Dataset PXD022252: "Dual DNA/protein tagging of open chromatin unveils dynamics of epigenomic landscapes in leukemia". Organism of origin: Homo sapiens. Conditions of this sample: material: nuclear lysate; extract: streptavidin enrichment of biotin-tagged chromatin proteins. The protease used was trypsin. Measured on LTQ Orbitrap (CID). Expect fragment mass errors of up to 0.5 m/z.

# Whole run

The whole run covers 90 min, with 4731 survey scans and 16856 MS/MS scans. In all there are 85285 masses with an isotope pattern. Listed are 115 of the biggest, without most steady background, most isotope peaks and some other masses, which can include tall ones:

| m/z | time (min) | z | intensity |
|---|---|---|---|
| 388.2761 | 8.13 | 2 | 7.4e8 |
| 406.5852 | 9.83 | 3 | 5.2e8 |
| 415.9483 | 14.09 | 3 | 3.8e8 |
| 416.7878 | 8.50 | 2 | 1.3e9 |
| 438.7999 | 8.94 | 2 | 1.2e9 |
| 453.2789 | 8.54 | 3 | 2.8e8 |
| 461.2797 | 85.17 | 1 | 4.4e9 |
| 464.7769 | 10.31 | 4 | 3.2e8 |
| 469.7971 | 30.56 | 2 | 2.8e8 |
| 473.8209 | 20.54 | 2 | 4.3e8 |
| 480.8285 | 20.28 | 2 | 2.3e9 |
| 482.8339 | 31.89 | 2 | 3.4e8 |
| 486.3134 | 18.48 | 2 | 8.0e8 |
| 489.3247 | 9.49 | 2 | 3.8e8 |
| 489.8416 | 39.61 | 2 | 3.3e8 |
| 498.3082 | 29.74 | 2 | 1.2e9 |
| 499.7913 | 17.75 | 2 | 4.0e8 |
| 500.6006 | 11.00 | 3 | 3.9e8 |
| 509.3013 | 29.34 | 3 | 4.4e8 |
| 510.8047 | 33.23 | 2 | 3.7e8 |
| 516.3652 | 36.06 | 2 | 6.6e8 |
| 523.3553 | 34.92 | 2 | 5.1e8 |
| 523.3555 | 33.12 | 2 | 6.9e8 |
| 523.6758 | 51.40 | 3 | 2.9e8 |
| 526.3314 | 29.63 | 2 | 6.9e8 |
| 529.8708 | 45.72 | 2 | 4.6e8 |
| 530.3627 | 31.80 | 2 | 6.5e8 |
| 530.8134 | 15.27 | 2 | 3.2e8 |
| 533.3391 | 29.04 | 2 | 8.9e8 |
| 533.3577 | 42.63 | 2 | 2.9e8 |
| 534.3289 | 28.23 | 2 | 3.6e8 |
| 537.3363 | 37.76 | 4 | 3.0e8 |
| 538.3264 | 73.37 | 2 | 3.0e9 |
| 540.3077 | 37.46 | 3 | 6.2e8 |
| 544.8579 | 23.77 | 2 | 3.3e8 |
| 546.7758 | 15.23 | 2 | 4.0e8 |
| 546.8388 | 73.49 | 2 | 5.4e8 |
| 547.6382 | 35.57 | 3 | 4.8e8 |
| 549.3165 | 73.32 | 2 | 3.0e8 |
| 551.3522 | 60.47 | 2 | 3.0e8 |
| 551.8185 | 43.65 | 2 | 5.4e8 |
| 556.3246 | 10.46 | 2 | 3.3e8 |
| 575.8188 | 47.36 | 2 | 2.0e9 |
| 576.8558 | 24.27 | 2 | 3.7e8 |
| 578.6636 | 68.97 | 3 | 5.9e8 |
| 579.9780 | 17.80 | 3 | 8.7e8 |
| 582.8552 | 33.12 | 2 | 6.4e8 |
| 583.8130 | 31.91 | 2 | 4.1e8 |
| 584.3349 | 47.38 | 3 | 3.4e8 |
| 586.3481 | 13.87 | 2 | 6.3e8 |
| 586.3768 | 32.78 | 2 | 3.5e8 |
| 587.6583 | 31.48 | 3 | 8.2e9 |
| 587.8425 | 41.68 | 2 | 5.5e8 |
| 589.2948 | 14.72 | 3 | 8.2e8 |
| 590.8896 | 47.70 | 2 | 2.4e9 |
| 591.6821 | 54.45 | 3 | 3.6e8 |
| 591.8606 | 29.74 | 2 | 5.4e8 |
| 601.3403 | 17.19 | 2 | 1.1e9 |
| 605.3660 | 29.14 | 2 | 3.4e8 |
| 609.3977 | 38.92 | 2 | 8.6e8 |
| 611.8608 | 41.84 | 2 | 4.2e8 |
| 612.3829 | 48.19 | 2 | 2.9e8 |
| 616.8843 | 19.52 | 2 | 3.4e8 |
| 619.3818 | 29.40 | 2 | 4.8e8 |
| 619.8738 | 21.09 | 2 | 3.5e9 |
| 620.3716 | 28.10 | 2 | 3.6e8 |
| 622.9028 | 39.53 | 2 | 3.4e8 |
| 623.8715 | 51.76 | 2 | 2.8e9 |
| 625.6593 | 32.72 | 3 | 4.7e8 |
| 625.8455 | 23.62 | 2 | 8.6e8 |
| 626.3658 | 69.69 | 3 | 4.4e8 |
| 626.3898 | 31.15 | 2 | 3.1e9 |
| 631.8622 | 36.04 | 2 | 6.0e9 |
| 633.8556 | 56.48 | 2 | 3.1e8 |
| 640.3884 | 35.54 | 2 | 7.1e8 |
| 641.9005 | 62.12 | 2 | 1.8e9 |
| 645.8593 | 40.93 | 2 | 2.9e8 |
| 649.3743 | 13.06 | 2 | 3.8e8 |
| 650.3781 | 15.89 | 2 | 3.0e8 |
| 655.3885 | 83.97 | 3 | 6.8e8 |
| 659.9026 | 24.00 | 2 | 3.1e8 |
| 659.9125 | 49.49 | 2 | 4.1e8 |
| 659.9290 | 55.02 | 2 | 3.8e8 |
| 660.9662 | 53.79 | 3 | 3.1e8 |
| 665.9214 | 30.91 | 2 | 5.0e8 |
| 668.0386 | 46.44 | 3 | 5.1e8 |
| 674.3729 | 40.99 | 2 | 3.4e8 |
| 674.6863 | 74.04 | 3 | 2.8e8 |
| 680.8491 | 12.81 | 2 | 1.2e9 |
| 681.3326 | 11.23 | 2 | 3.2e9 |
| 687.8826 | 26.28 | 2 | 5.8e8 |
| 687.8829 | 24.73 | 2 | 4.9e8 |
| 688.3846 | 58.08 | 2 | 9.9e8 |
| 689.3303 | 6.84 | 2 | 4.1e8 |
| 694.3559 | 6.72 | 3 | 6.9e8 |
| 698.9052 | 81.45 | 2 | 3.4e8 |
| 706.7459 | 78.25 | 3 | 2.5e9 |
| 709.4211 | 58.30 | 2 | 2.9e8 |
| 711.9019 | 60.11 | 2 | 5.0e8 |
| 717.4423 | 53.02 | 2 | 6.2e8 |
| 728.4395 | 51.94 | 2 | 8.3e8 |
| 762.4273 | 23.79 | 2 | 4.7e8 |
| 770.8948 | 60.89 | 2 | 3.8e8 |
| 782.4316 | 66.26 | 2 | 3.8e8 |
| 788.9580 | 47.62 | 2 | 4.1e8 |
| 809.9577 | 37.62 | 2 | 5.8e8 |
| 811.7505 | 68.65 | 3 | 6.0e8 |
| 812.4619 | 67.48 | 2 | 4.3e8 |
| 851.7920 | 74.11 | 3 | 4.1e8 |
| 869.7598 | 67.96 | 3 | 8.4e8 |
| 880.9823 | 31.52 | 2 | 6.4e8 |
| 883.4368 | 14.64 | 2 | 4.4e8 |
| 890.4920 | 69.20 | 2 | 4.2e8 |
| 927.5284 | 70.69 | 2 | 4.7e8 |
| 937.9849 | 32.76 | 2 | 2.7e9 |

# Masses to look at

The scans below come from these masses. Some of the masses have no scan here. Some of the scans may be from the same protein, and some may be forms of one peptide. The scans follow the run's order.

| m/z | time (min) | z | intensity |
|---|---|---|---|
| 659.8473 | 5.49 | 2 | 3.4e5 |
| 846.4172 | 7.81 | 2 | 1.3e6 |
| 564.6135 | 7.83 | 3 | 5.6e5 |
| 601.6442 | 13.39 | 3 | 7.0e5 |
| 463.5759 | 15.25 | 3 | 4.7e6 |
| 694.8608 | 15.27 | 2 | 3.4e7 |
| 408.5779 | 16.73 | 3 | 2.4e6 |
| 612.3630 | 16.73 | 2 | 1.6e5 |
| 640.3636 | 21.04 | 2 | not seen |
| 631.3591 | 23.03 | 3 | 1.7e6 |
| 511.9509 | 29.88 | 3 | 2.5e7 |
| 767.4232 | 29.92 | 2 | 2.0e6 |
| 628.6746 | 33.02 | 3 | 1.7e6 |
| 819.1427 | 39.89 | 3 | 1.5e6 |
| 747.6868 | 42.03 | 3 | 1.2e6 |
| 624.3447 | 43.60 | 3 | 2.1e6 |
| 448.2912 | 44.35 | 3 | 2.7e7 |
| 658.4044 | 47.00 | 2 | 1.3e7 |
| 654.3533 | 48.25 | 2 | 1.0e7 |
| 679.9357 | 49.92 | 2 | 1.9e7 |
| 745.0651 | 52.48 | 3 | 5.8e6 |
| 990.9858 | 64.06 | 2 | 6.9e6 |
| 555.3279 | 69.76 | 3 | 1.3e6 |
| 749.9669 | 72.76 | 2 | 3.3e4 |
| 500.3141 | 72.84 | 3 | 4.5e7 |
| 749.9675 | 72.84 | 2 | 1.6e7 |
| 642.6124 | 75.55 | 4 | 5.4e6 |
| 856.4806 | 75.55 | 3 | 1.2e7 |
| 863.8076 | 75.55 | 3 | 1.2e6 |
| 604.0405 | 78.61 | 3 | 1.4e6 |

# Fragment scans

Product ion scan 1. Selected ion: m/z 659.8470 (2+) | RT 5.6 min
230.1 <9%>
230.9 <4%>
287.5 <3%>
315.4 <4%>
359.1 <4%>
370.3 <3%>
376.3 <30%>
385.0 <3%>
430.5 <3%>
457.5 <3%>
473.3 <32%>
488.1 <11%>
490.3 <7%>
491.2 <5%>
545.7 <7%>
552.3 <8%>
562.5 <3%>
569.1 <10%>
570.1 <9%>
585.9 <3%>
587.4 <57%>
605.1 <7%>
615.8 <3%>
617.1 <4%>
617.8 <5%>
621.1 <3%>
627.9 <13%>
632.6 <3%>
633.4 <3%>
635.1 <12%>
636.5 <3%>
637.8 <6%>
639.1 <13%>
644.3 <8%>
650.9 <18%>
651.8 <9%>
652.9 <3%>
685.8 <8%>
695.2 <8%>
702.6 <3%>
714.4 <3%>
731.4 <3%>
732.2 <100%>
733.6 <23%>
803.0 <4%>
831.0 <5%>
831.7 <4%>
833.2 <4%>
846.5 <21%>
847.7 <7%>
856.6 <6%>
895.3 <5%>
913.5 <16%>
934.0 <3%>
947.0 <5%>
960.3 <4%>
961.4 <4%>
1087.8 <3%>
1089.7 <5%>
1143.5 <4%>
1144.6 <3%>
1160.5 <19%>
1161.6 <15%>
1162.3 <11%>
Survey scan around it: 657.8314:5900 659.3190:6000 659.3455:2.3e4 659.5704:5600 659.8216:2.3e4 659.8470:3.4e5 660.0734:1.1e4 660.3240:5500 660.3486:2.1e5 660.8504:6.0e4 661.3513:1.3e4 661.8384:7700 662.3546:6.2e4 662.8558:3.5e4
Best match: (+229.16)-EEEDNPK(+229.16)
Conf.: 99%
Source protein: Cleavage and polyadenylation specificity factor subunit 1 (CPSF1, Q10570)
Peak assignments: b4 at 732.2; y3 at 587.4; y2 at 473.3; y1 at 376.3; b5 at 846.5; precursor-H2O^2+ at 650.9; b2 at 488.1; y3-H2O at 569.1; b5 13C at 847.7; b3 at 617.1; b4-H2O at 714.4

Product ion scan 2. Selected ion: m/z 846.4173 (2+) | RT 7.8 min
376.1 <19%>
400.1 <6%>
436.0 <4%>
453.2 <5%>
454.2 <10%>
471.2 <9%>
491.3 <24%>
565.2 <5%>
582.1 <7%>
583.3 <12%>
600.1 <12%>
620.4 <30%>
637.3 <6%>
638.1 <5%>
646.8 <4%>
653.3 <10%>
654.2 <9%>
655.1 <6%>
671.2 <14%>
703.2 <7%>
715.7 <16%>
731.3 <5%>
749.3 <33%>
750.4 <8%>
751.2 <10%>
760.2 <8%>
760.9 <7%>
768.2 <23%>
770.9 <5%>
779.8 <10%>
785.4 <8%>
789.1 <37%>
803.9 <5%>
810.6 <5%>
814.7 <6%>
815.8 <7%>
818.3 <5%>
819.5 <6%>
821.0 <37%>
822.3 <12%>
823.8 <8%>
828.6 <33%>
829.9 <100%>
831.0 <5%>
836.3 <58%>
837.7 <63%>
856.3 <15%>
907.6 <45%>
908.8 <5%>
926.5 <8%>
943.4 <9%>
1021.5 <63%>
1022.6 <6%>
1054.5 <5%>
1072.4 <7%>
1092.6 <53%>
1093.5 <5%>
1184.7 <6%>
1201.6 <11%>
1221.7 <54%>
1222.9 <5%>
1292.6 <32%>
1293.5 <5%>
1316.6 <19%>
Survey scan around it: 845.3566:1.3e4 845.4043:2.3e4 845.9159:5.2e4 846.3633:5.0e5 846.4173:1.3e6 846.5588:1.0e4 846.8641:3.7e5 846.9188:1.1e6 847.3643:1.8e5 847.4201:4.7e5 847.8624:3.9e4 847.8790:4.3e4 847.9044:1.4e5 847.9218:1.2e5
Best match: TANLAEANASEEDK(+229.16)
Conf.: 99%
Source protein: E3 ubiquitin-protein ligase RBBP6 (RBBP6, Q7Z6E9)
Peak assignments: y7 at 1021.5; precursor-H2O^2+ at 837.7; y5 at 836.3; y9 at 1221.7; y8 at 1092.6; y6 at 907.6; y4 at 749.3; y10 at 1292.6; y3 at 620.4; y2 at 491.3; b13 at 1316.6; y1 at 376.1; b9 at 856.3; b7 at 671.2; b6 at 600.1; b6-NH3 at 583.3; b12 at 1201.6; b5-NH3 at 454.2; b7-H2O at 653.3; b10 at 943.4; b5 at 471.2; b8 at 785.4; y4 13C at 750.4; b10-NH3 at 926.5; b11 at 1072.4; b4 at 400.1; y5-NH3 at 819.5; y7 13C at 1022.6; y8 13C at 1093.5; y4-H2O at 731.3; b11-H2O at 1054.5; b5-H2O at 453.2; y5-H2O at 818.3; y10 13C at 1293.5; y10^2+ at 646.8

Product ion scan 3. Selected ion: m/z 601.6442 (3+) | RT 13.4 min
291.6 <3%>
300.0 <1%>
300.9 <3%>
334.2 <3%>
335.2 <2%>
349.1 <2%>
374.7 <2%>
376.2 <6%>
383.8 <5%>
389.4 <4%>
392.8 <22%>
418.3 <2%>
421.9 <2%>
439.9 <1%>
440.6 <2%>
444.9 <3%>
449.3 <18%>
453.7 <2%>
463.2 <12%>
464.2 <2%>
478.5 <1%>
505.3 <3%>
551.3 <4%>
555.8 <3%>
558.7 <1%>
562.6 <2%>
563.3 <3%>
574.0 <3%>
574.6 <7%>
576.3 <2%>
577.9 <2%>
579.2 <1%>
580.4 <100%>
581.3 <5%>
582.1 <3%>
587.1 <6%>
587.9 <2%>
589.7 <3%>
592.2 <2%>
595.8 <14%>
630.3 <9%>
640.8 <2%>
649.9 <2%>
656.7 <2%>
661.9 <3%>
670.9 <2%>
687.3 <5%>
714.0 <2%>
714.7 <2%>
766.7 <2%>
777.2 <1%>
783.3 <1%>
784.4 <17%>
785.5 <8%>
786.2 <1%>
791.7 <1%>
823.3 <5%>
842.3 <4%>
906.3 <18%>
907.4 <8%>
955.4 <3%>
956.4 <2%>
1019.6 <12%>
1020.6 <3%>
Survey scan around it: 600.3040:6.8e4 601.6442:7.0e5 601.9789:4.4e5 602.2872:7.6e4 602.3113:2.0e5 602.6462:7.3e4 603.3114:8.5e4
Best match: (+229.16)-MGPDM(+15.99)ELPSHSK(+229.16)
Conf.: 95%
Source protein: Hypermethylated in cancer 2 protein (HIC2, Q96JB3)
Peak assignments: y5^2+ at 392.8; y6^2+ at 449.3; b6 at 906.3; y5 at 784.4; precursor-H2O^3+ at 595.8; b7 at 1019.6; y2 at 463.2; b4 at 630.3; b6 13C at 907.4; y5 13C at 785.5; y1 at 376.2; y4 at 687.3; b7 13C at 1020.6; b6^2+ at 453.7; y2 13C at 464.2; b10^2+ at 670.9

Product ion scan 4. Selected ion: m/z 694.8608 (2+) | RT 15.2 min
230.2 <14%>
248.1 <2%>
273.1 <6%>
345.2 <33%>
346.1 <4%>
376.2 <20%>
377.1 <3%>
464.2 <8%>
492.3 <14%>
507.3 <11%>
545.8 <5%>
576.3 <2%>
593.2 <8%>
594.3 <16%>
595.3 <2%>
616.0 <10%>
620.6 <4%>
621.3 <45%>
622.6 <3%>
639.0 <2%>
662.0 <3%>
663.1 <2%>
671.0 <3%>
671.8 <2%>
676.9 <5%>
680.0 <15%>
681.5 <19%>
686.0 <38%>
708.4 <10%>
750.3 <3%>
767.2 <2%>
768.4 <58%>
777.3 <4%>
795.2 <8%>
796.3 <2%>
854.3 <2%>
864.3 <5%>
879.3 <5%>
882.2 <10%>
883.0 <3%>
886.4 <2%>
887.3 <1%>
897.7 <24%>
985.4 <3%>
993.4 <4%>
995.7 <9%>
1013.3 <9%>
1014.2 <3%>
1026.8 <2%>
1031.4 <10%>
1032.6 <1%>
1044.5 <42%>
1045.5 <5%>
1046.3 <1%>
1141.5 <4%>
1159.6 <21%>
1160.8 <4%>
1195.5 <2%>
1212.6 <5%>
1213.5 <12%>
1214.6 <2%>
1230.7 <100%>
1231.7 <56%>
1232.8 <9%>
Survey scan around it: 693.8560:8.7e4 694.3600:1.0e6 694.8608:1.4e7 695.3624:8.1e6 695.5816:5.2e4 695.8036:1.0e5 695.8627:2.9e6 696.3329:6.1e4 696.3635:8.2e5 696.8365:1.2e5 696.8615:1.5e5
Best match: (+229.16)-DFESSSMK(+229.16)
Conf.: 99%
Source protein: E3 ubiquitin-protein ligase RBBP6 (RBBP6, Q7Z6E9)
Peak assignments: y5 at 768.4; b3 at 621.3; y7 at 1044.5; precursor-H2O^2+ at 686.0; b1 at 345.2; y1 at 376.2; y4 at 681.5; y3 at 594.3; b2 at 492.3; y2 at 507.3; b6 at 882.2; b4 at 708.4; b7 at 1013.3; a3 at 593.2; a2 at 464.2; b5 at 795.2; y7 13C at 1045.5; b6-H2O at 864.3; y6-H2O at 879.3; b5-H2O at 777.3; a7 at 985.4; b7 13C at 1014.2; b6 13C at 883.0; y5-H2O at 750.3; y1 13C at 377.1; b5 13C at 796.3; y3 13C at 595.3; y3-H2O at 576.3

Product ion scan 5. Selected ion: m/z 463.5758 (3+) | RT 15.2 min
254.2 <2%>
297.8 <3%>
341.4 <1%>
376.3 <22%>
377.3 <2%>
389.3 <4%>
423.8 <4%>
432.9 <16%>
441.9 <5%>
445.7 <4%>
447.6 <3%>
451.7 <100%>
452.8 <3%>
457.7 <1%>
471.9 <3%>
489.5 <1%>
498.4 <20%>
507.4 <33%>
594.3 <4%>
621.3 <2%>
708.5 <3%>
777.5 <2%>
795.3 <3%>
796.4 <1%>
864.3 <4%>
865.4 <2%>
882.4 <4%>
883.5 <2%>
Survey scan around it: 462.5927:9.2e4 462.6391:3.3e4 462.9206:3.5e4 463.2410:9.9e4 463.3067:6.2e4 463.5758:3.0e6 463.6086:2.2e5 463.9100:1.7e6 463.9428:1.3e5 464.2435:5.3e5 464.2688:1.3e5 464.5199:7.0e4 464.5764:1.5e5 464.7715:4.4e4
The same neutral mass as scan 4, in a different charge state and at about the same time. Shared peaks include scan 4's b3, b4, b5, b6, y1 and y3.
Best match: (+229.16)-DFESSSMK(+229.16)
Conf.: 99%
Source protein: E3 ubiquitin-protein ligase RBBP6 (RBBP6, Q7Z6E9)
Peak assignments: b7^2+ or y2 at 507.4; y1 at 376.3; b7-H2O^2+ at 498.4; b6-H2O^2+ at 432.9; b6^2+ at 441.9; b6-H2O at 864.3; b6 at 882.4; b5-H2O^2+ at 389.3; y3 at 594.3; y3^2+ at 297.8; b5 at 795.3; b4 at 708.5; b3 at 621.3; y1 13C at 377.3; y2^2+ at 254.2; b6-H2O 13C at 865.4; b6 13C at 883.5; b5 13C at 796.4

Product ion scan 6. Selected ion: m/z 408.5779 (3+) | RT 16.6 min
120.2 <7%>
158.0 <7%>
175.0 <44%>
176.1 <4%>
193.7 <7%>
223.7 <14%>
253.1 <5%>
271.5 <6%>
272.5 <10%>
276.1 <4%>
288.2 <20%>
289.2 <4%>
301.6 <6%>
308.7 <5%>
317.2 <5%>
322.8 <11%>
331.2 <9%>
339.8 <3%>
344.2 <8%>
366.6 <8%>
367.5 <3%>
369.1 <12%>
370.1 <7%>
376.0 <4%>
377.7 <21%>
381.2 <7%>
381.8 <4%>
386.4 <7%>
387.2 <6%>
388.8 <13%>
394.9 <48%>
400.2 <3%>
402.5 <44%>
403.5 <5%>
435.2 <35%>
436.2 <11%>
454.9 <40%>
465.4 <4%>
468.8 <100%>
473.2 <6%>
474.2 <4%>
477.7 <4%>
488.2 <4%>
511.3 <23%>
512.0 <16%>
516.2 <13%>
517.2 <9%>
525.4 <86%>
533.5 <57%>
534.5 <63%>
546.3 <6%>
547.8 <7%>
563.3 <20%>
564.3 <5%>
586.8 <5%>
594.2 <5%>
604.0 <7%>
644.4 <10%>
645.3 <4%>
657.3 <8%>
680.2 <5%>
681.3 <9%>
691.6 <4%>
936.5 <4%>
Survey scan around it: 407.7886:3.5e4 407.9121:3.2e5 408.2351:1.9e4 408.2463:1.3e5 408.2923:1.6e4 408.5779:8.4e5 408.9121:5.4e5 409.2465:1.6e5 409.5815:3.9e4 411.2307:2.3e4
Best match: (+229.16)-RFQQFIR
Conf.: 99%
Source protein: Rho guanine nucleotide exchange factor 2 (ARHGEF2, Q92974)
Peak assignments: b5^2+ at 468.8; b6^2+ at 525.4; b2 at 533.5; precursor-H2O^3+ at 402.5; y1 at 175.0; y3 at 435.2; y2 at 288.2; y4 at 563.3; b2-NH3 or b6-H2O^2+ at 516.2; y3 13C at 436.2; b3-NH3 at 644.4; b3^2+ at 331.2; y1-NH3 at 158.0; b1^2+ at 193.7; imm(F) at 120.2; y4-NH3 at 546.3; y4 13C at 564.3; b3-NH3 13C at 645.3; b5 at 936.5

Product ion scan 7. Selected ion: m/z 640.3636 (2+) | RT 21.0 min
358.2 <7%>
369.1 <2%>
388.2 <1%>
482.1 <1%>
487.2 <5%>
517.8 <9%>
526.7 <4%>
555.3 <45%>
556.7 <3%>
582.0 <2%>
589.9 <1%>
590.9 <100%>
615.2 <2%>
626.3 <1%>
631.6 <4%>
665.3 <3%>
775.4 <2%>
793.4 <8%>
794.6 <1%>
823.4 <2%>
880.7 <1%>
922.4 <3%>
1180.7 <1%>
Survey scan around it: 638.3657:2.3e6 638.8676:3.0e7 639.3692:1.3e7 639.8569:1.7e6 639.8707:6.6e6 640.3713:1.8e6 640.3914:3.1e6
Best match: unassigned

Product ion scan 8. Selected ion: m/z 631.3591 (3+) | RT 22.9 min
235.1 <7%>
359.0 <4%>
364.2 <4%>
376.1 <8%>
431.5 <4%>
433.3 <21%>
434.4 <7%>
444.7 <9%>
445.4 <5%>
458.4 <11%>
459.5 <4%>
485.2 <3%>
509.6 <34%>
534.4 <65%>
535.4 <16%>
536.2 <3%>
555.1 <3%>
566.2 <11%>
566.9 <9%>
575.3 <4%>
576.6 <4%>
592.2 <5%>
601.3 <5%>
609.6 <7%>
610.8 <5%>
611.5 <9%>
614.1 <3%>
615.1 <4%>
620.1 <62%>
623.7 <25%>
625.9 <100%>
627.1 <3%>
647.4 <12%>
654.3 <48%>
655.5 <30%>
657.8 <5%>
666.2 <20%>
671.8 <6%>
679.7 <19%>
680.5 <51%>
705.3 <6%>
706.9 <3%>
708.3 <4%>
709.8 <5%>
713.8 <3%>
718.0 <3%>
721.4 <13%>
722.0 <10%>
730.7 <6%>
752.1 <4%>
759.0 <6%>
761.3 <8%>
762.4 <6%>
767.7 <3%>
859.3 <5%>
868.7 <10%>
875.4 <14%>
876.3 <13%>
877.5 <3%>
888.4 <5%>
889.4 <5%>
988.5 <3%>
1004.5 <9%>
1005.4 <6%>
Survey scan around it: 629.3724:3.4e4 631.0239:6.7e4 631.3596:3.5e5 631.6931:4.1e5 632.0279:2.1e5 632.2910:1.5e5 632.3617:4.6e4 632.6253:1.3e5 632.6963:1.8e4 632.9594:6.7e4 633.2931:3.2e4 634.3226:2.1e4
Best match: (+229.16)-EVPVPHENNLTGK(+229.16)
Conf.: 99%
Source protein: Zinc finger protein 616 (ZNF616, Q08AN1)
Peak assignments: y3 at 534.4; y9^2+ at 620.1; b4 at 654.3; b7^2+ at 509.6; b9^2+ at 623.7; y2 at 433.3; b10^2+ at 679.7; y3 13C at 535.4; y6 at 875.4; b11-H2O^2+ at 721.4; y4 at 647.4; b2 at 458.4; b8^2+ at 566.2; b6^2+ at 444.7; y7 at 1004.5; y1 at 376.1; y5 at 761.3; y2 13C at 434.4; y7 13C at 1005.4; b6 at 888.4; b2 13C at 459.5; y11^2+ at 718.0

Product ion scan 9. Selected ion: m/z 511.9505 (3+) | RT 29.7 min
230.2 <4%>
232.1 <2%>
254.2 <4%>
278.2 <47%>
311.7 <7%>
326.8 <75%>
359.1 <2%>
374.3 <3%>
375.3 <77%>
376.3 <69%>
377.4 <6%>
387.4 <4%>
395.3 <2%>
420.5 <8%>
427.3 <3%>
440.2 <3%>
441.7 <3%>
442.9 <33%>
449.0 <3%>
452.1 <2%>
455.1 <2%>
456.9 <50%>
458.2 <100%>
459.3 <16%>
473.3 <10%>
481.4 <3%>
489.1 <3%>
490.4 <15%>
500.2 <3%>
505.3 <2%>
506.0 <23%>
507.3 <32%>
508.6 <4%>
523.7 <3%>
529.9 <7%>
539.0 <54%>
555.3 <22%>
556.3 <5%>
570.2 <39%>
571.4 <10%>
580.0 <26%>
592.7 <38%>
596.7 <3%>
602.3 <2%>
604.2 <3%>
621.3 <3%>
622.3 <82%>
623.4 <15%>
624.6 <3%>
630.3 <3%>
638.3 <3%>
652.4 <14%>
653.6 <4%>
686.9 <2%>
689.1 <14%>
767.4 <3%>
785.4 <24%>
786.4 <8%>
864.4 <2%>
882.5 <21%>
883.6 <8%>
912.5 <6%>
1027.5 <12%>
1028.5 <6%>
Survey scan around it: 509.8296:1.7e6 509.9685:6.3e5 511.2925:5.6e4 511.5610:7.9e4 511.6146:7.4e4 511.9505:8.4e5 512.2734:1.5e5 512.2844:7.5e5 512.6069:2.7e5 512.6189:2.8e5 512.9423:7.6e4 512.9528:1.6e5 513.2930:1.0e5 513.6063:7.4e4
Best match: (+229.16)-EVPPPYDMK(+229.16)
Conf.: 99%
Source protein: E3 ubiquitin-protein ligase RBBP6 (RBBP6, Q7Z6E9)
Peak assignments: b2 at 458.2; y3 at 622.3; b5^2+ at 375.3; b4^2+ at 326.8; y1 at 376.3; y7^2+ at 539.0; b6^2+ at 456.9; b3^2+ at 278.2; y2 at 507.3; b8^2+ at 580.0; y4 at 785.4; precursor-H2O^3+ at 506.0; b3 at 555.3; y5 at 882.5; b2 13C at 459.3; y6^2+ at 490.4; y3 13C at 623.4; b4 at 652.4; b7 at 1027.5; y5 13C at 883.6; y4 13C at 786.4; y3^2+ at 311.7; y1 13C at 377.4; b7 13C at 1028.5; b6 at 912.5; b3 13C at 556.3; b4 13C at 653.6; y2^2+ at 254.2; y5^2+ at 441.7; y4-H2O at 767.4; y5-H2O at 864.4

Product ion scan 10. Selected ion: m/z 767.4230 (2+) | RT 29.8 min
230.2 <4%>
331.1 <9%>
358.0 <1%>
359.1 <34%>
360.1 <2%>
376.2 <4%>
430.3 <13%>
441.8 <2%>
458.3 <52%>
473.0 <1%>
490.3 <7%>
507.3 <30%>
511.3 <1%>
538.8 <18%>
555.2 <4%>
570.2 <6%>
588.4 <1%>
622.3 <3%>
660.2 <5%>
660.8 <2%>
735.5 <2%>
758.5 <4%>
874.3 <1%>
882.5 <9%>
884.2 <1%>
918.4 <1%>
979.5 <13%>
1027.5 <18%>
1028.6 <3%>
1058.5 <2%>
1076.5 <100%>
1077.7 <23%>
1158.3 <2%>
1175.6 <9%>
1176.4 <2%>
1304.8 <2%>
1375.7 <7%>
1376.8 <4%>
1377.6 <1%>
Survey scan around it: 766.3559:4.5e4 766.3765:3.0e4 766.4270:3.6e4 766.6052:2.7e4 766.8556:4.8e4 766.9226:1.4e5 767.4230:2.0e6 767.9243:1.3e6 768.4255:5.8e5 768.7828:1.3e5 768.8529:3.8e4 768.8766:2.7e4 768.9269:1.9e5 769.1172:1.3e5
The same neutral mass as scan 9, in a different charge state and at about the same time. The peaks in common include that scan's b3, b7, y1, y2, y3, y5, y5^2+ and y7^2+.
Best match: (+229.16)-EVPPPYDMK(+229.16)
Conf.: 99%
Source protein: E3 ubiquitin-protein ligase RBBP6 (RBBP6, Q7Z6E9)
Peak assignments: y7 at 1076.5; b2 at 458.3; b1 at 359.1; y2 at 507.3; y7 13C at 1077.7; y7^2+ at 538.8; b7 at 1027.5; y6 at 979.5; a2 at 430.3; y8 at 1175.6; a1 at 331.1; y5 at 882.5; b3 at 555.2; y1 at 376.2; precursor-H2O^2+ at 758.5; y3 at 622.3; b7 13C at 1028.6; y5^2+ at 441.8; y8 13C at 1176.4; b1 13C at 360.1; y7-H2O at 1058.5

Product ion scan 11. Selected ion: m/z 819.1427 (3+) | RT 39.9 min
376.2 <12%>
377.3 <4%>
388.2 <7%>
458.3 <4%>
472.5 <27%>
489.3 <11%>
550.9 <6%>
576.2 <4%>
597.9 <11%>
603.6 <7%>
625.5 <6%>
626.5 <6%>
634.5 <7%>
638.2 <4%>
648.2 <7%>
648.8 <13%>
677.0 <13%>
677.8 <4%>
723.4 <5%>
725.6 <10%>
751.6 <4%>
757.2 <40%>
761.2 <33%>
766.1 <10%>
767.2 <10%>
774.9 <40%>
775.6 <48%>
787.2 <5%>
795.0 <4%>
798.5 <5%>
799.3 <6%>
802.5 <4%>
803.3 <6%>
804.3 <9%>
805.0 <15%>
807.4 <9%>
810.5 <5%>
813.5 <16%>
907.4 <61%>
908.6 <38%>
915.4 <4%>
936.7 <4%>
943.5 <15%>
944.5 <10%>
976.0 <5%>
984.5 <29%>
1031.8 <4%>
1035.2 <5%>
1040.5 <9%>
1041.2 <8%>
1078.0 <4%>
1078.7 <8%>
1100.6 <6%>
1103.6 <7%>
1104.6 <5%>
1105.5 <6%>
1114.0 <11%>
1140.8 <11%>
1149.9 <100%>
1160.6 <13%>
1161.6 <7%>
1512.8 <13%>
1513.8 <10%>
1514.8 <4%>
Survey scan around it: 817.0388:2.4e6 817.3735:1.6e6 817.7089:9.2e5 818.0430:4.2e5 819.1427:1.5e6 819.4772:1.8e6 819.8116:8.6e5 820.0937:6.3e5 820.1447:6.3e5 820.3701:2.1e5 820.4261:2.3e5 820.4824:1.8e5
Best match: (+229.16)-ASTPK(+229.16)PPGTGPVPSFAEK(+229.16)
Conf.: 99%
Source protein: ATP-dependent DNA helicase Q4 (RECQL4, O94761)
Peak assignments: y6 at 907.4; y13^2+ at 757.2; b12^2+ at 774.9; y6 13C at 908.6; y15^2+ at 984.5; b5^2+ at 472.5; precursor-H2O^3+ at 813.5; b5 at 943.5; y9 at 1160.6; b9^2+ at 648.8; b10^2+ at 677.0; y13 at 1512.8; y1 at 376.2; b3 at 489.3; b8^2+ at 597.9; y13 13C at 1513.8; b12-H2O^2+ at 766.1; b5 13C at 944.5; b11^2+ at 725.6; b17^2+ or b6 at 1040.5; y9 13C at 1161.6; b2 at 388.2; y8 at 1103.6; b16^2+ at 976.0; y8 13C at 1104.6; y5 at 810.5; y4 at 723.4; y3 at 576.2; y17^2+ at 1078.0; y1 13C at 377.3

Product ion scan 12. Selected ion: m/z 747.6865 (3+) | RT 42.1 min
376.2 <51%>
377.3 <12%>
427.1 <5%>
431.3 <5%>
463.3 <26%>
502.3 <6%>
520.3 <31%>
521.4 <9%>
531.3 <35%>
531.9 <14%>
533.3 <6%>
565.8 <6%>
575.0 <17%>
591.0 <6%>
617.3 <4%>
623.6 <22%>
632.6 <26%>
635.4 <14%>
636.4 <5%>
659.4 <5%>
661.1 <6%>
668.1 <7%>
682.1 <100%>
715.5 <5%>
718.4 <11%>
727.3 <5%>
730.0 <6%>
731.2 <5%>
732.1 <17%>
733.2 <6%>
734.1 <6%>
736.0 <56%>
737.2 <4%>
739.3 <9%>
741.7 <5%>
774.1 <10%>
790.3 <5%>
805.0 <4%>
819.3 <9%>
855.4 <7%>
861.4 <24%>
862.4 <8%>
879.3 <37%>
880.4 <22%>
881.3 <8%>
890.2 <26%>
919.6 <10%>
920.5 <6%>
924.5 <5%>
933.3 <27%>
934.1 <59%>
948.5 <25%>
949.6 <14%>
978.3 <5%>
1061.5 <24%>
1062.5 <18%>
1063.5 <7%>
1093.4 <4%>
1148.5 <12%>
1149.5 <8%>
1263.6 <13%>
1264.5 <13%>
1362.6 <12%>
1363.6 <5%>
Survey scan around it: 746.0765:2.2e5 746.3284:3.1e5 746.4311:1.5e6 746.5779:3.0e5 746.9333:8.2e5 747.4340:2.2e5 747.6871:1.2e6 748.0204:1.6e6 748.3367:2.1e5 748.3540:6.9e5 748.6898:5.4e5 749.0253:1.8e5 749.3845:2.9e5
Best match: (+229.16)-DVEDMELSDVEDDGSK(+229.16)
Conf.: 99%
Source protein: Regulation of nuclear pre-mRNA domain-containing protein 2 (RPRD2, Q5VT52)
Peak assignments: b10^2+ at 682.1; y1 at 376.2; y6 at 879.3; b7^2+ at 531.3; y3 at 520.3; b15^2+ at 933.3; b14^2+ at 890.2; y2 at 463.3; b9^2+ at 632.6; b6 at 948.5; b13^2+ or y6-H2O at 861.4; b7 at 1061.5; b9-H2O^2+ at 623.6; y6 13C at 880.4; b7 13C at 1062.5; b8^2+ at 575.0; b6 13C at 949.6; y4 at 635.4; b9 at 1263.6; b8 at 1148.5; b10 at 1362.6; y1 13C at 377.3; y3 13C at 521.4; b5 at 819.3; b8 13C at 1149.5; y3-H2O at 502.3; y9^2+ at 591.0; b8-H2O^2+ at 565.8; b15-H2O^2+ at 924.5; b10 13C at 1363.6; y4 13C at 636.4; y4-H2O at 617.3; y8 at 1093.4

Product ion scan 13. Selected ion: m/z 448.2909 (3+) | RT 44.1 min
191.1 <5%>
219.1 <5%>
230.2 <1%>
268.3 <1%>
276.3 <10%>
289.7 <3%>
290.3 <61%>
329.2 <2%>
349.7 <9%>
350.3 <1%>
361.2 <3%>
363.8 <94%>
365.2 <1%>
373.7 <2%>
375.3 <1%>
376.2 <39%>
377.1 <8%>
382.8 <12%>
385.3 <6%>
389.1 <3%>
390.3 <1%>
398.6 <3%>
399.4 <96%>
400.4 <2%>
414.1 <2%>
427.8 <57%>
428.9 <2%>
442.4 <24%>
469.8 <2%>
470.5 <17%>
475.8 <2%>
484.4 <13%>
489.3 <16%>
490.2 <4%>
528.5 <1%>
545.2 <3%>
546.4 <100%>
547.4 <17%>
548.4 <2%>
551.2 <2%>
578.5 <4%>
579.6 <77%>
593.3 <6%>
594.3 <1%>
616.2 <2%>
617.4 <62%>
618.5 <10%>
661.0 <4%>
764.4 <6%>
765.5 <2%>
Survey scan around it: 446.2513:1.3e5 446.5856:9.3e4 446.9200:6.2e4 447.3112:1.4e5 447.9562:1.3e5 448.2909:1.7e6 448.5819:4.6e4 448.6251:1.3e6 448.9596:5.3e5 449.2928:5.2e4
Best match: (+229.16)-VFIHAGLK(+229.16)
Conf.: 90%
Source protein: Dynein axonemal heavy chain 14 (DNAH14, Q0VDD8)
Peak assignments: y3 at 546.4; b5^2+ at 399.4; b4^2+ at 363.8; y4 at 617.4; y6^3+ at 290.3; b6^2+ at 427.8; y1 at 376.2; precursor-H2O^3+ at 442.4; y3 13C at 547.4; y2 at 489.3; b7^2+ at 484.4; y4 13C at 618.5; y1 13C at 377.1; y2 13C at 490.2

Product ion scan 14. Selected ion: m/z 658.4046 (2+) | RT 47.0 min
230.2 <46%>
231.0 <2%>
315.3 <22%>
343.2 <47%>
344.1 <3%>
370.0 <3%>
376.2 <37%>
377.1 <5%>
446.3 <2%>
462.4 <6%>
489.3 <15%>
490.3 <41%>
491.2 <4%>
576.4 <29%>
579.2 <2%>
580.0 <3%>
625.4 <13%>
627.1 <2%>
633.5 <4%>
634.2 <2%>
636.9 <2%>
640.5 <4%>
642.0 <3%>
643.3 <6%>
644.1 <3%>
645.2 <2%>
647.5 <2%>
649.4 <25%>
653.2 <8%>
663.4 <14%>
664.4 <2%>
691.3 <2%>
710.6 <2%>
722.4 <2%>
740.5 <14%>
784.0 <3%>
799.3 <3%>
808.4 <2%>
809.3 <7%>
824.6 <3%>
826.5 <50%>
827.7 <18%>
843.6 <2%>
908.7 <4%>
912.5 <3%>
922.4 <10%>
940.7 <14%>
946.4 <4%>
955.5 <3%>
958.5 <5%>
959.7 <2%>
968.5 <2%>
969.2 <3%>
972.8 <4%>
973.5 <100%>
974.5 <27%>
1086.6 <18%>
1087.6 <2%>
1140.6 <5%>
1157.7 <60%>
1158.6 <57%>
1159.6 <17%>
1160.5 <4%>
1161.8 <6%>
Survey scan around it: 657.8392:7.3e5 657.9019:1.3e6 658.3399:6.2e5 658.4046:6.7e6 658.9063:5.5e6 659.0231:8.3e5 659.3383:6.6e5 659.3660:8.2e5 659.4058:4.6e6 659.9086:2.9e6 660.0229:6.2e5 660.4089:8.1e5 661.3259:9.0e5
Best match: (+229.16)-IFYSSIK(+229.16)
Conf.: 99%
Source protein: Polypeptide N-acetylgalactosaminyltransferase 5 (GALNT5, Q7Z7M9)
Peak assignments: y6 at 973.5; y5 at 826.5; b1 at 343.2; b2 at 490.3; y1 at 376.2; y3 at 576.4; y6 13C at 974.5; precursor-H2O^2+ at 649.4; a1 at 315.3; y5 13C at 827.7; y2 at 489.3; b4 at 740.5; b6 at 940.7; y4 at 663.4; a3 at 625.4; b6-H2O at 922.4; b3 at 653.2; a2 at 462.4; y1 13C at 377.1; b2 13C at 491.2; a6 at 912.5; y6-H2O at 955.5; y4 13C at 664.4; y5-H2O at 808.4; b4-H2O at 722.4

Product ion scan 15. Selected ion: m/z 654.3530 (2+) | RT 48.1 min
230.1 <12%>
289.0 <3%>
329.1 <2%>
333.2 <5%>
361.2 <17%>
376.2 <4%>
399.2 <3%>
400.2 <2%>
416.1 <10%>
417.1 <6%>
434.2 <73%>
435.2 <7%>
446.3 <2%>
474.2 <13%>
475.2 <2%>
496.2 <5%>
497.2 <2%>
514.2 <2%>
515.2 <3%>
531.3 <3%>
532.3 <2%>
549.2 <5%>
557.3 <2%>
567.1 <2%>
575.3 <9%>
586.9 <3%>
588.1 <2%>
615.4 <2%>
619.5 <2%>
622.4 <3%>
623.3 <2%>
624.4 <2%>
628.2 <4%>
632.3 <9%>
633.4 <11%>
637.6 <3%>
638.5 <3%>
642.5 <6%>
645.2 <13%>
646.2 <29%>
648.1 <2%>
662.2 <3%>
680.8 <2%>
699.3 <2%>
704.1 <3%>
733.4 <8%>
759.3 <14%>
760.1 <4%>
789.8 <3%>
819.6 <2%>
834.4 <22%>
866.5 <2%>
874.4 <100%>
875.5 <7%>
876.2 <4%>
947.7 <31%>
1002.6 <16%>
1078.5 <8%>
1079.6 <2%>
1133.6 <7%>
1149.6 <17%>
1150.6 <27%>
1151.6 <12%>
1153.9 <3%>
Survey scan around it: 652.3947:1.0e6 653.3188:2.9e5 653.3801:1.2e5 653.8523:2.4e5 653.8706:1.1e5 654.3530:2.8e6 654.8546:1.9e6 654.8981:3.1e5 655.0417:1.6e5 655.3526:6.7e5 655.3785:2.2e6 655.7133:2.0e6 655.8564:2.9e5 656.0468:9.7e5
Best match: (+229.16)-MLTALDQMR
Conf.: 99%
Source protein: Signal transducer and activator of transcription 3 (STAT3, P40763)
Peak assignments: b6 at 874.4; y3 at 434.2; y8 at 947.7; y7 at 834.4; b1 at 361.2; b7 at 1002.6; b5 at 759.3; b2 or y8^2+ at 474.2; y3-H2O at 416.1; b3 at 575.3; y6 at 733.4; y3 13C at 435.2; b8 at 1133.6; b6 13C at 875.5; a1 at 333.2; y4 at 549.2; b5 13C at 760.1; y2-NH3 at 289.0; a2 at 446.3; b3-H2O at 557.3

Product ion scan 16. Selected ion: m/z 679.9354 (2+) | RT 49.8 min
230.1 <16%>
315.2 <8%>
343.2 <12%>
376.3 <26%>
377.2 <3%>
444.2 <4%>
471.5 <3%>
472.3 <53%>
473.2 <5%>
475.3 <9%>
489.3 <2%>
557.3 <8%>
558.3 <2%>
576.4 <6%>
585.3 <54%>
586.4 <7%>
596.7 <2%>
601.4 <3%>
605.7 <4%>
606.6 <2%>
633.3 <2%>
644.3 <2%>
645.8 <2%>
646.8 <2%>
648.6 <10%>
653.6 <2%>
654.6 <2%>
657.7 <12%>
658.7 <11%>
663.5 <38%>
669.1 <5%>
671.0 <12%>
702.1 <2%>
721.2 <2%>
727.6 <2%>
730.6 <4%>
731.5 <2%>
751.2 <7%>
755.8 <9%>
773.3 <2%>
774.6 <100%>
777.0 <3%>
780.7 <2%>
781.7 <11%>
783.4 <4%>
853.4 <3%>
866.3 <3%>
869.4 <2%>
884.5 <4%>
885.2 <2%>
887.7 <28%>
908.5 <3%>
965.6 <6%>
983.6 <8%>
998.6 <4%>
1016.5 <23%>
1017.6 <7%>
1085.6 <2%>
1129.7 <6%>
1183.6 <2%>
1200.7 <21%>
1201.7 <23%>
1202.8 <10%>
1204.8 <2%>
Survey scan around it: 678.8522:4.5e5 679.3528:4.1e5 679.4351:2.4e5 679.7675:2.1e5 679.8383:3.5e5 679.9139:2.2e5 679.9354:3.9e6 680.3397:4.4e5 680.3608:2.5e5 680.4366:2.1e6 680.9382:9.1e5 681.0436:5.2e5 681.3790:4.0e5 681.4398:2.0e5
Best match: (+229.16)-IELPTTVK(+229.16)
Conf.: 99%
Source protein: TGF-beta receptor type-1 (TGFBR1, P36897)
Peak assignments: y5 at 774.6; b3 at 585.3; b2 at 472.3; y6 at 887.7; y1 at 376.3; y7 at 1016.5; b1 at 343.2; precursor-H2O^2+ at 671.0; y2 at 475.3; a3 at 557.3; b7 at 983.6; a1 at 315.2; b3 13C at 586.4; y7 13C at 1017.6; b7-H2O at 965.6; y3 at 576.4; b2 13C at 473.2; y7-H2O at 998.6; b5 at 783.4; b6 at 884.5; y1 13C at 377.2

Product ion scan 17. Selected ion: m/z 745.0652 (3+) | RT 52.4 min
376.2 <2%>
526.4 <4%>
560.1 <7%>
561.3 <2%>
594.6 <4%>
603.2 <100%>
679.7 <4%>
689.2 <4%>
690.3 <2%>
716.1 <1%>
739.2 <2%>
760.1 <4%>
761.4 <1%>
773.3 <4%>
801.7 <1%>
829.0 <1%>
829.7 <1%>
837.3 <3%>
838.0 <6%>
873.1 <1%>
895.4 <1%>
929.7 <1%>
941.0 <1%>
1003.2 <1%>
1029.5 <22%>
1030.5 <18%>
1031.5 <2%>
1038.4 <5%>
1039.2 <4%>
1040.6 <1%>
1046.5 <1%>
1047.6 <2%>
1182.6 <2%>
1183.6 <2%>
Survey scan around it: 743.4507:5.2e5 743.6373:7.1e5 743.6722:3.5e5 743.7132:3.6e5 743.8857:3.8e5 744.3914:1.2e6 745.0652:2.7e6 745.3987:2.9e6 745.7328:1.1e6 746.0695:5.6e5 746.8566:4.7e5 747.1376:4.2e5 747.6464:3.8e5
Best match: (+229.16)-SQDEAPGDPIQQLNLK(+229.16) with a sodium ion in place of a proton (+21.982 Da); the site is not settled
Conf.: 90%
Source protein: Fermitin family homolog 3 (FERMT3, Q86UX7)
Peak assignments: y3 at 603.2; b3 at 560.1; y10-H2O^2+ at 679.7; y12^2+ at 773.3; b5 at 760.1; b8^2+ at 526.4; b4 at 689.2; y13^2+ at 837.3; b3 13C at 561.3; b4 13C at 690.3; y8 at 1182.6

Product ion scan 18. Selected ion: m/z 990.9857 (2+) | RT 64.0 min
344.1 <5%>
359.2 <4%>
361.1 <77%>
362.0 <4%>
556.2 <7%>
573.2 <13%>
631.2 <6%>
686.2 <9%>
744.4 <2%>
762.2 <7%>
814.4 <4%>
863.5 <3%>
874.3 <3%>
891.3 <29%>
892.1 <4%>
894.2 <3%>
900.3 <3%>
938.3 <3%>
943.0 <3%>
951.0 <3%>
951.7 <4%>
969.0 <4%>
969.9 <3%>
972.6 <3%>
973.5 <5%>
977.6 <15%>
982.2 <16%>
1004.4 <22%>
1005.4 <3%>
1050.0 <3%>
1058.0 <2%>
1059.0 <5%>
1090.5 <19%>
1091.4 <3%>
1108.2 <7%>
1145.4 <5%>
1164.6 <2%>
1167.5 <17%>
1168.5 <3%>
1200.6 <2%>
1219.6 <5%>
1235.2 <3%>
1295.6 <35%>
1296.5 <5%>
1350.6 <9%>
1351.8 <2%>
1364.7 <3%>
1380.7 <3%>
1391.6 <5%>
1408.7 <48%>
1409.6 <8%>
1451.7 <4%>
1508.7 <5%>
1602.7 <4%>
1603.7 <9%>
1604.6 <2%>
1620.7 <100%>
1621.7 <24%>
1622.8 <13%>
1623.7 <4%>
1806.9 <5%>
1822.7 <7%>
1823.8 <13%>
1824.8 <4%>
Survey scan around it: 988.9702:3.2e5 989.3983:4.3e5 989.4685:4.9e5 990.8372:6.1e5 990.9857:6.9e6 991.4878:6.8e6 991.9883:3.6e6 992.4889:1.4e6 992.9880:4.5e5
Best match: (+229.16)-ENGTMEIYQLPDWR
Conf.: 99%
Source protein: Cleavage and polyadenylation specificity factor subunit 1 (CPSF1, Q10570)
Peak assignments: b12 at 1620.7; y2 at 361.1; b10 at 1408.7; b9 at 1295.6; b6 at 891.3; b12 13C at 1621.7; b7 at 1004.4; y8 at 1090.5; b8 at 1167.5; precursor-H2O^2+ at 982.2; y4 at 573.2; y5 at 686.2; b12-NH3 at 1603.7; y10 at 1350.6; b10 13C at 1409.6; b5 at 762.2; y4-NH3 at 556.2; b4 at 631.2; b9 13C at 1296.5; y12 at 1508.7; b13 at 1806.9; b10-NH3 at 1391.6; y2-NH3 at 344.1; y9 at 1219.6; b12-H2O at 1602.7; y6 at 814.4; y11 at 1451.7; b1 at 359.2; b6 13C at 892.1; y2 13C at 362.0; a6 at 863.5; b8 13C at 1168.5; b6-NH3 at 874.3; b7 13C at 1005.4; y8 13C at 1091.4; a10 at 1380.7; b12-NH3 13C at 1604.6; b5-H2O at 744.4; y10 13C at 1351.8

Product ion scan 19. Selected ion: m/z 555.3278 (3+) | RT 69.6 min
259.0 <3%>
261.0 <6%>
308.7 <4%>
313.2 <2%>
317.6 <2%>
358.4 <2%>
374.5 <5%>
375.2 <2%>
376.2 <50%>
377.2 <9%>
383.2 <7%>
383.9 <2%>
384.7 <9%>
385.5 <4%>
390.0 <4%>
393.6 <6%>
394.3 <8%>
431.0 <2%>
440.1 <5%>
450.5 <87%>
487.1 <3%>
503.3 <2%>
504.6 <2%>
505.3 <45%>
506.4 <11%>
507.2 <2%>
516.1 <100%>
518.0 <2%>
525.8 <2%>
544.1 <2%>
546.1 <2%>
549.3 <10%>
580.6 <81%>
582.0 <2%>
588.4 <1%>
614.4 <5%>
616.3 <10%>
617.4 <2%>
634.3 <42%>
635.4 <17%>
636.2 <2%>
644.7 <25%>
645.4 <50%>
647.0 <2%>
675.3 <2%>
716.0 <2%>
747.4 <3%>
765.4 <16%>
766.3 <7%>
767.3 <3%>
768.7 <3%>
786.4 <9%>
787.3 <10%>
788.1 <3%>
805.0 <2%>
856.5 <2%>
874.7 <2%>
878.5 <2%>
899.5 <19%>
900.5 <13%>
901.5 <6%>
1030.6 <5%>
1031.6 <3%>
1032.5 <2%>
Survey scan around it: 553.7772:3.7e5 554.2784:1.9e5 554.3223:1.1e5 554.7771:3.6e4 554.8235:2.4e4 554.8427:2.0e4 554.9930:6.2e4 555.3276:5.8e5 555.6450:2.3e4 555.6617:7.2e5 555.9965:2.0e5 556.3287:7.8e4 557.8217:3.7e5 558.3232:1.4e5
Best match: (+229.16)-SIAITALMEEK(+229.16)
Conf.: 99%
Source protein: E3 ubiquitin-protein ligase RBBP6 (RBBP6, Q7Z6E9)
Peak assignments: b8^2+ at 516.1; b7^2+ at 450.5; b9^2+ at 580.6; y1 at 376.2; y2 at 505.3; y3 at 634.3; b10^2+ at 644.7; b7 at 899.5; y3 13C at 635.4; y4 at 765.4; b7 13C at 900.5; y2 13C at 506.4; precursor-H2O^3+ at 549.3; y3-H2O at 616.3; b6 at 786.4; y1 13C at 377.2; b6-H2O^2+ at 384.7; y4^2+ at 383.2; y4 13C at 766.3; b6^2+ at 393.6; b4 at 614.4; b8 at 1030.6; b8 13C at 1031.6; y3^2+ at 317.6; y3-H2O 13C at 617.4

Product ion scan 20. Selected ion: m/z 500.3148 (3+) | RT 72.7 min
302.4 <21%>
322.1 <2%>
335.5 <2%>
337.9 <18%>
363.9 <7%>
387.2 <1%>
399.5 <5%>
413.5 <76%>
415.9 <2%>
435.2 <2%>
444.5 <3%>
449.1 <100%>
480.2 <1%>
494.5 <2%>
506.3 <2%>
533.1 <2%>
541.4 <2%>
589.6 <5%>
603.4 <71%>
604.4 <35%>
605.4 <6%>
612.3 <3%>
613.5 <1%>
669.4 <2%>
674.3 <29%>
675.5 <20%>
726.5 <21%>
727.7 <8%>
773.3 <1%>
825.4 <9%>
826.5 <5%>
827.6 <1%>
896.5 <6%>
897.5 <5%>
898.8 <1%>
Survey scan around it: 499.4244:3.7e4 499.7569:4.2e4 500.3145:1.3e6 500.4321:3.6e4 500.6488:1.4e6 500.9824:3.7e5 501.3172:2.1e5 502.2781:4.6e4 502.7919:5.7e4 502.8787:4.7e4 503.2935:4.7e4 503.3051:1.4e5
Best match: (+229.16)-VVLAGGVAPALFR
Conf.: 99%
Source protein: Fermitin family homolog 3 (FERMT3, Q86UX7)
Peak assignments: b8^2+ at 449.1; b7^2+ at 413.5; y5 at 603.4; y5 13C at 604.4; y6 at 674.3; y5^2+ at 302.4; b6 at 726.5; y6^2+ at 337.9; b7 at 825.4; b6^2+ at 363.9; b8 at 896.5; b7 13C at 826.5; b11^2+ at 589.6; b4 at 612.3; b10^2+ at 533.1; precursor-H2O^3+ at 494.5; b5 at 669.4; y8^2+ at 415.9; y4 at 506.3; b3 at 541.4; y2 at 322.1; b4 13C at 613.5

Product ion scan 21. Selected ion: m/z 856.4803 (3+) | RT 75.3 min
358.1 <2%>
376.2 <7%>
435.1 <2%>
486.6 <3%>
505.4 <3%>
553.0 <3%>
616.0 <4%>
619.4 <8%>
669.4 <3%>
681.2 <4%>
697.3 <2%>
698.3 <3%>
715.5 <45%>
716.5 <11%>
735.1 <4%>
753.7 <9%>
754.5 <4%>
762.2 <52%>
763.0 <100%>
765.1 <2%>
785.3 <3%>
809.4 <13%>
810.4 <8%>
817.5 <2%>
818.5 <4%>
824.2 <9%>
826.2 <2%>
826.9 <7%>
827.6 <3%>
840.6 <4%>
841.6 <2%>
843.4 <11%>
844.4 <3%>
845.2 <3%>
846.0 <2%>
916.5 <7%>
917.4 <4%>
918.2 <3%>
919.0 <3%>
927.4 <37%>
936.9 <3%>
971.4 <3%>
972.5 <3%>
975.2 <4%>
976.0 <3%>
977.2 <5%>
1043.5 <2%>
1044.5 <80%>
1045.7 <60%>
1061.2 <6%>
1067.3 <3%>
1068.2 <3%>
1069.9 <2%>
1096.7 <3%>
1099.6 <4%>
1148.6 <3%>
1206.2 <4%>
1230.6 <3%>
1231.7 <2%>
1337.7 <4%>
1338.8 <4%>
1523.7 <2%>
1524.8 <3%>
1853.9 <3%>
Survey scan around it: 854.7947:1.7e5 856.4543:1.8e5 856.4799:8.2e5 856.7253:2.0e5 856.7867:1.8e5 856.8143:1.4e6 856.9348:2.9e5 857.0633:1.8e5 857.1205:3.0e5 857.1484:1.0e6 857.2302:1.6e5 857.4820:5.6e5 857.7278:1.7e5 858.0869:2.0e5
Best match: (+229.16)-LFEPSLQPPVMQQQPLEK(+229.16)
Conf.: 99%
Source protein: Nonsense-mediated mRNA decay factor SMG7 (SMG7, Q92540)
Peak assignments: b7 at 1044.5; y11^2+ at 762.2; y4 at 715.5; b14^2+ at 927.4; y5 at 843.4; y11-H2O^2+ at 753.7; b3 at 619.4; b6 at 916.5; y1 at 376.2; y8^2+ at 616.0; b11^2+ at 735.1; b10 at 1337.7; y15^2+ at 975.2; y7 at 1099.6; b10 13C at 1338.8; b6 13C at 917.4; y5 13C at 844.4; y2 at 505.4; y6 at 971.4; b17^2+ at 1096.7; b10^2+ at 669.4; y8 at 1230.6; y11 at 1523.7; y8 13C at 1231.7

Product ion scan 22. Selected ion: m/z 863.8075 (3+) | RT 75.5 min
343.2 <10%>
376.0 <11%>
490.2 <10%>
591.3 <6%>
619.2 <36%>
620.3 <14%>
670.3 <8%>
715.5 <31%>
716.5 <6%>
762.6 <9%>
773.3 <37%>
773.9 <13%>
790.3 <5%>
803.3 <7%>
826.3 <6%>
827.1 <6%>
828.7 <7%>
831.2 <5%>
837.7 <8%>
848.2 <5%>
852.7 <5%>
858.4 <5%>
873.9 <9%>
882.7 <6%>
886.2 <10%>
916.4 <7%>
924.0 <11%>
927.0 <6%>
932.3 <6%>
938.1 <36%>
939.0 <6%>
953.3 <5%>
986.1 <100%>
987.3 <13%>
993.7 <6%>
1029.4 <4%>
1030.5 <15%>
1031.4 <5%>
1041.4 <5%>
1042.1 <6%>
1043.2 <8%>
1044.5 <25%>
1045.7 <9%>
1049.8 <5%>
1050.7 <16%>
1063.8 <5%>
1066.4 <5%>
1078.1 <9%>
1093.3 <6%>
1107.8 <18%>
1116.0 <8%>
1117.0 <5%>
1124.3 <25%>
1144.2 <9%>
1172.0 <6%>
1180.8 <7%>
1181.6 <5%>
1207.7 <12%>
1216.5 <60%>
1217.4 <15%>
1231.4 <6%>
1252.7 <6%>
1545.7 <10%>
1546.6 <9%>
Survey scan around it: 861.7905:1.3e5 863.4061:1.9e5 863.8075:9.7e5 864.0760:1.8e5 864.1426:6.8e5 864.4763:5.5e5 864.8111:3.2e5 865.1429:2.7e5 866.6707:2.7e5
Best match: unassigned

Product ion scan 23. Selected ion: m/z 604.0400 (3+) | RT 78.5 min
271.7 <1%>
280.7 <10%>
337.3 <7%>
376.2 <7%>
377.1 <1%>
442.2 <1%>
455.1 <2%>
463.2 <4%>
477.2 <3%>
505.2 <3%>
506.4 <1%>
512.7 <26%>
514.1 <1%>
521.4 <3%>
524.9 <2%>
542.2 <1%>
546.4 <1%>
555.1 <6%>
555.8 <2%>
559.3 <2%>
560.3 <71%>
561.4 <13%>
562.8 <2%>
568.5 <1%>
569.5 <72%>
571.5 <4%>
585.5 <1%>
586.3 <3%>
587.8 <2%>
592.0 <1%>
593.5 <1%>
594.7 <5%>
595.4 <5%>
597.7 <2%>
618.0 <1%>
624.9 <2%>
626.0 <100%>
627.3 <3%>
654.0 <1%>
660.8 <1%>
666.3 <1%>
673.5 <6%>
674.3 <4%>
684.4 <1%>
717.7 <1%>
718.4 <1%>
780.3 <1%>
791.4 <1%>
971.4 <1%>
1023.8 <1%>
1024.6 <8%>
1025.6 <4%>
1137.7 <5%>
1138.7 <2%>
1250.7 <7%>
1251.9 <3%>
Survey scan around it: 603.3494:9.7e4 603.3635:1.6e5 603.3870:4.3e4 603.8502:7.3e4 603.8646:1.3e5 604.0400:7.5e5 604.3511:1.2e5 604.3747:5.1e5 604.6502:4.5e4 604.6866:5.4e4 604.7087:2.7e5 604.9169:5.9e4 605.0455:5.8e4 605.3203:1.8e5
Best match: (+229.16)-IQVPIEDILPSK(+229.16)
Conf.: 99%
Source protein: Nuclear receptor coactivator 7 (NCOA7, Q8NI08)
Peak assignments: b9^2+ at 626.0; b8^2+ at 569.5; y3 at 560.3; b7^2+ at 512.7; y3 13C at 561.4; y3^2+ at 280.7; b7 at 1024.6; y1 at 376.2; b9 at 1250.7; y4^2+ at 337.3; y4 at 673.5; b8 at 1137.7; y2 at 463.2; b7 13C at 1025.6; b6^2+ at 455.1; b8 13C at 1138.7; y1 13C at 377.1

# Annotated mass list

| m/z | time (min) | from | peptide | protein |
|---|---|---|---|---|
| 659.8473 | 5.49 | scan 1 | (+229.16)-EEEDNPK(+229.16) | CPSF1 |
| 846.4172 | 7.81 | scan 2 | TANLAEANASEEDK(+229.16) | RBBP6 |
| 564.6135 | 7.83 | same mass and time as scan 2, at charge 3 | TANLAEANASEEDK(+229.16) | RBBP6 |
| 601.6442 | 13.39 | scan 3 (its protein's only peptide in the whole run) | (+229.16)-MGPDM(+15.99)ELPSHSK(+229.16) | HIC2 (rests on one peptide) |
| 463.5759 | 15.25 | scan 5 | (+229.16)-DFESSSMK(+229.16) | RBBP6 |
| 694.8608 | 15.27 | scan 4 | (+229.16)-DFESSSMK(+229.16) | RBBP6 |
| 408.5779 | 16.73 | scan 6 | (+229.16)-RFQQFIR | ARHGEF2 |
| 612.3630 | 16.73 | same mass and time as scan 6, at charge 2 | (+229.16)-RFQQFIR | ARHGEF2 |
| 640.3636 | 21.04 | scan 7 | unknown | - |
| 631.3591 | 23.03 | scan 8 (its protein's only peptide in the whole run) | (+229.16)-EVPVPHENNLTGK(+229.16) | ZNF616 (rests on one peptide) |
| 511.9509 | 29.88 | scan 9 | (+229.16)-EVPPPYDMK(+229.16) | RBBP6 |
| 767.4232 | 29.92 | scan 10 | (+229.16)-EVPPPYDMK(+229.16) | RBBP6 |
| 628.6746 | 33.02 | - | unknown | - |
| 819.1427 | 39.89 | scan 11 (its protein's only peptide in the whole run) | (+229.16)-ASTPK(+229.16)PPGTGPVPSFAEK(+229.16) | RECQL4 (rests on one peptide) |
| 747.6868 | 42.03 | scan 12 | (+229.16)-DVEDMELSDVEDDGSK(+229.16) | RPRD2 |
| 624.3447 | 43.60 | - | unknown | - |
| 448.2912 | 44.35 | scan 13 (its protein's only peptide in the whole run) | (+229.16)-VFIHAGLK(+229.16) | DNAH14 (rests on one peptide) |
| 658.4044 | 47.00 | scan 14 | (+229.16)-IFYSSIK(+229.16) | GALNT5 |
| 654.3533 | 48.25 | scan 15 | (+229.16)-MLTALDQMR | STAT3 |
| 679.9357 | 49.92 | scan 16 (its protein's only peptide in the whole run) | (+229.16)-IELPTTVK(+229.16) | TGFBR1 (rests on one peptide) |
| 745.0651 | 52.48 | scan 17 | (+229.16)-SQDEAPGDPIQQLNLK(+229.16) + a sodium ion in place of a proton (+21.982 Da) (site open) | FERMT3 |
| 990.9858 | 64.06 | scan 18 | (+229.16)-ENGTMEIYQLPDWR | CPSF1 |
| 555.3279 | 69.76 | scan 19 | (+229.16)-SIAITALMEEK(+229.16) | RBBP6 |
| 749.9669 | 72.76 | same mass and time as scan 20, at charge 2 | (+229.16)-VVLAGGVAPALFR | FERMT3 |
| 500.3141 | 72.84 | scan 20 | (+229.16)-VVLAGGVAPALFR | FERMT3 |
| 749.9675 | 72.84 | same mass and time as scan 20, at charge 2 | (+229.16)-VVLAGGVAPALFR | FERMT3 |
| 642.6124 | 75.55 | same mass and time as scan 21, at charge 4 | (+229.16)-LFEPSLQPPVMQQQPLEK(+229.16) | SMG7 |
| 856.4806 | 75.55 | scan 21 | (+229.16)-LFEPSLQPPVMQQQPLEK(+229.16) | SMG7 |
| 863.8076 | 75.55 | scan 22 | unknown | - |
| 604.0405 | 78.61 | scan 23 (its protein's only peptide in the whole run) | (+229.16)-IQVPIEDILPSK(+229.16) | NCOA7 (rests on one peptide) |

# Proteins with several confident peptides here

- Scans 1 and 18: 2 peptides of Cleavage and polyadenylation specificity factor subunit 1 (CPSF1, Q10570). These scans cover residues 545-551 and 790-803 of its 1443 residues.
- Scans 2, 4, 5, 9, 10 and 19: 4 peptides of E3 ubiquitin-protein ligase RBBP6 (RBBP6, Q7Z6E9). These scans cover residues 117-130, 452-462, 801-809 and 1159-1166 of its 1792 residues.
- Scans 17 and 20: 2 peptides of Fermitin family homolog 3 (FERMT3, Q86UX7). These scans cover residues 167-179 and 390-405 of its 667 residues.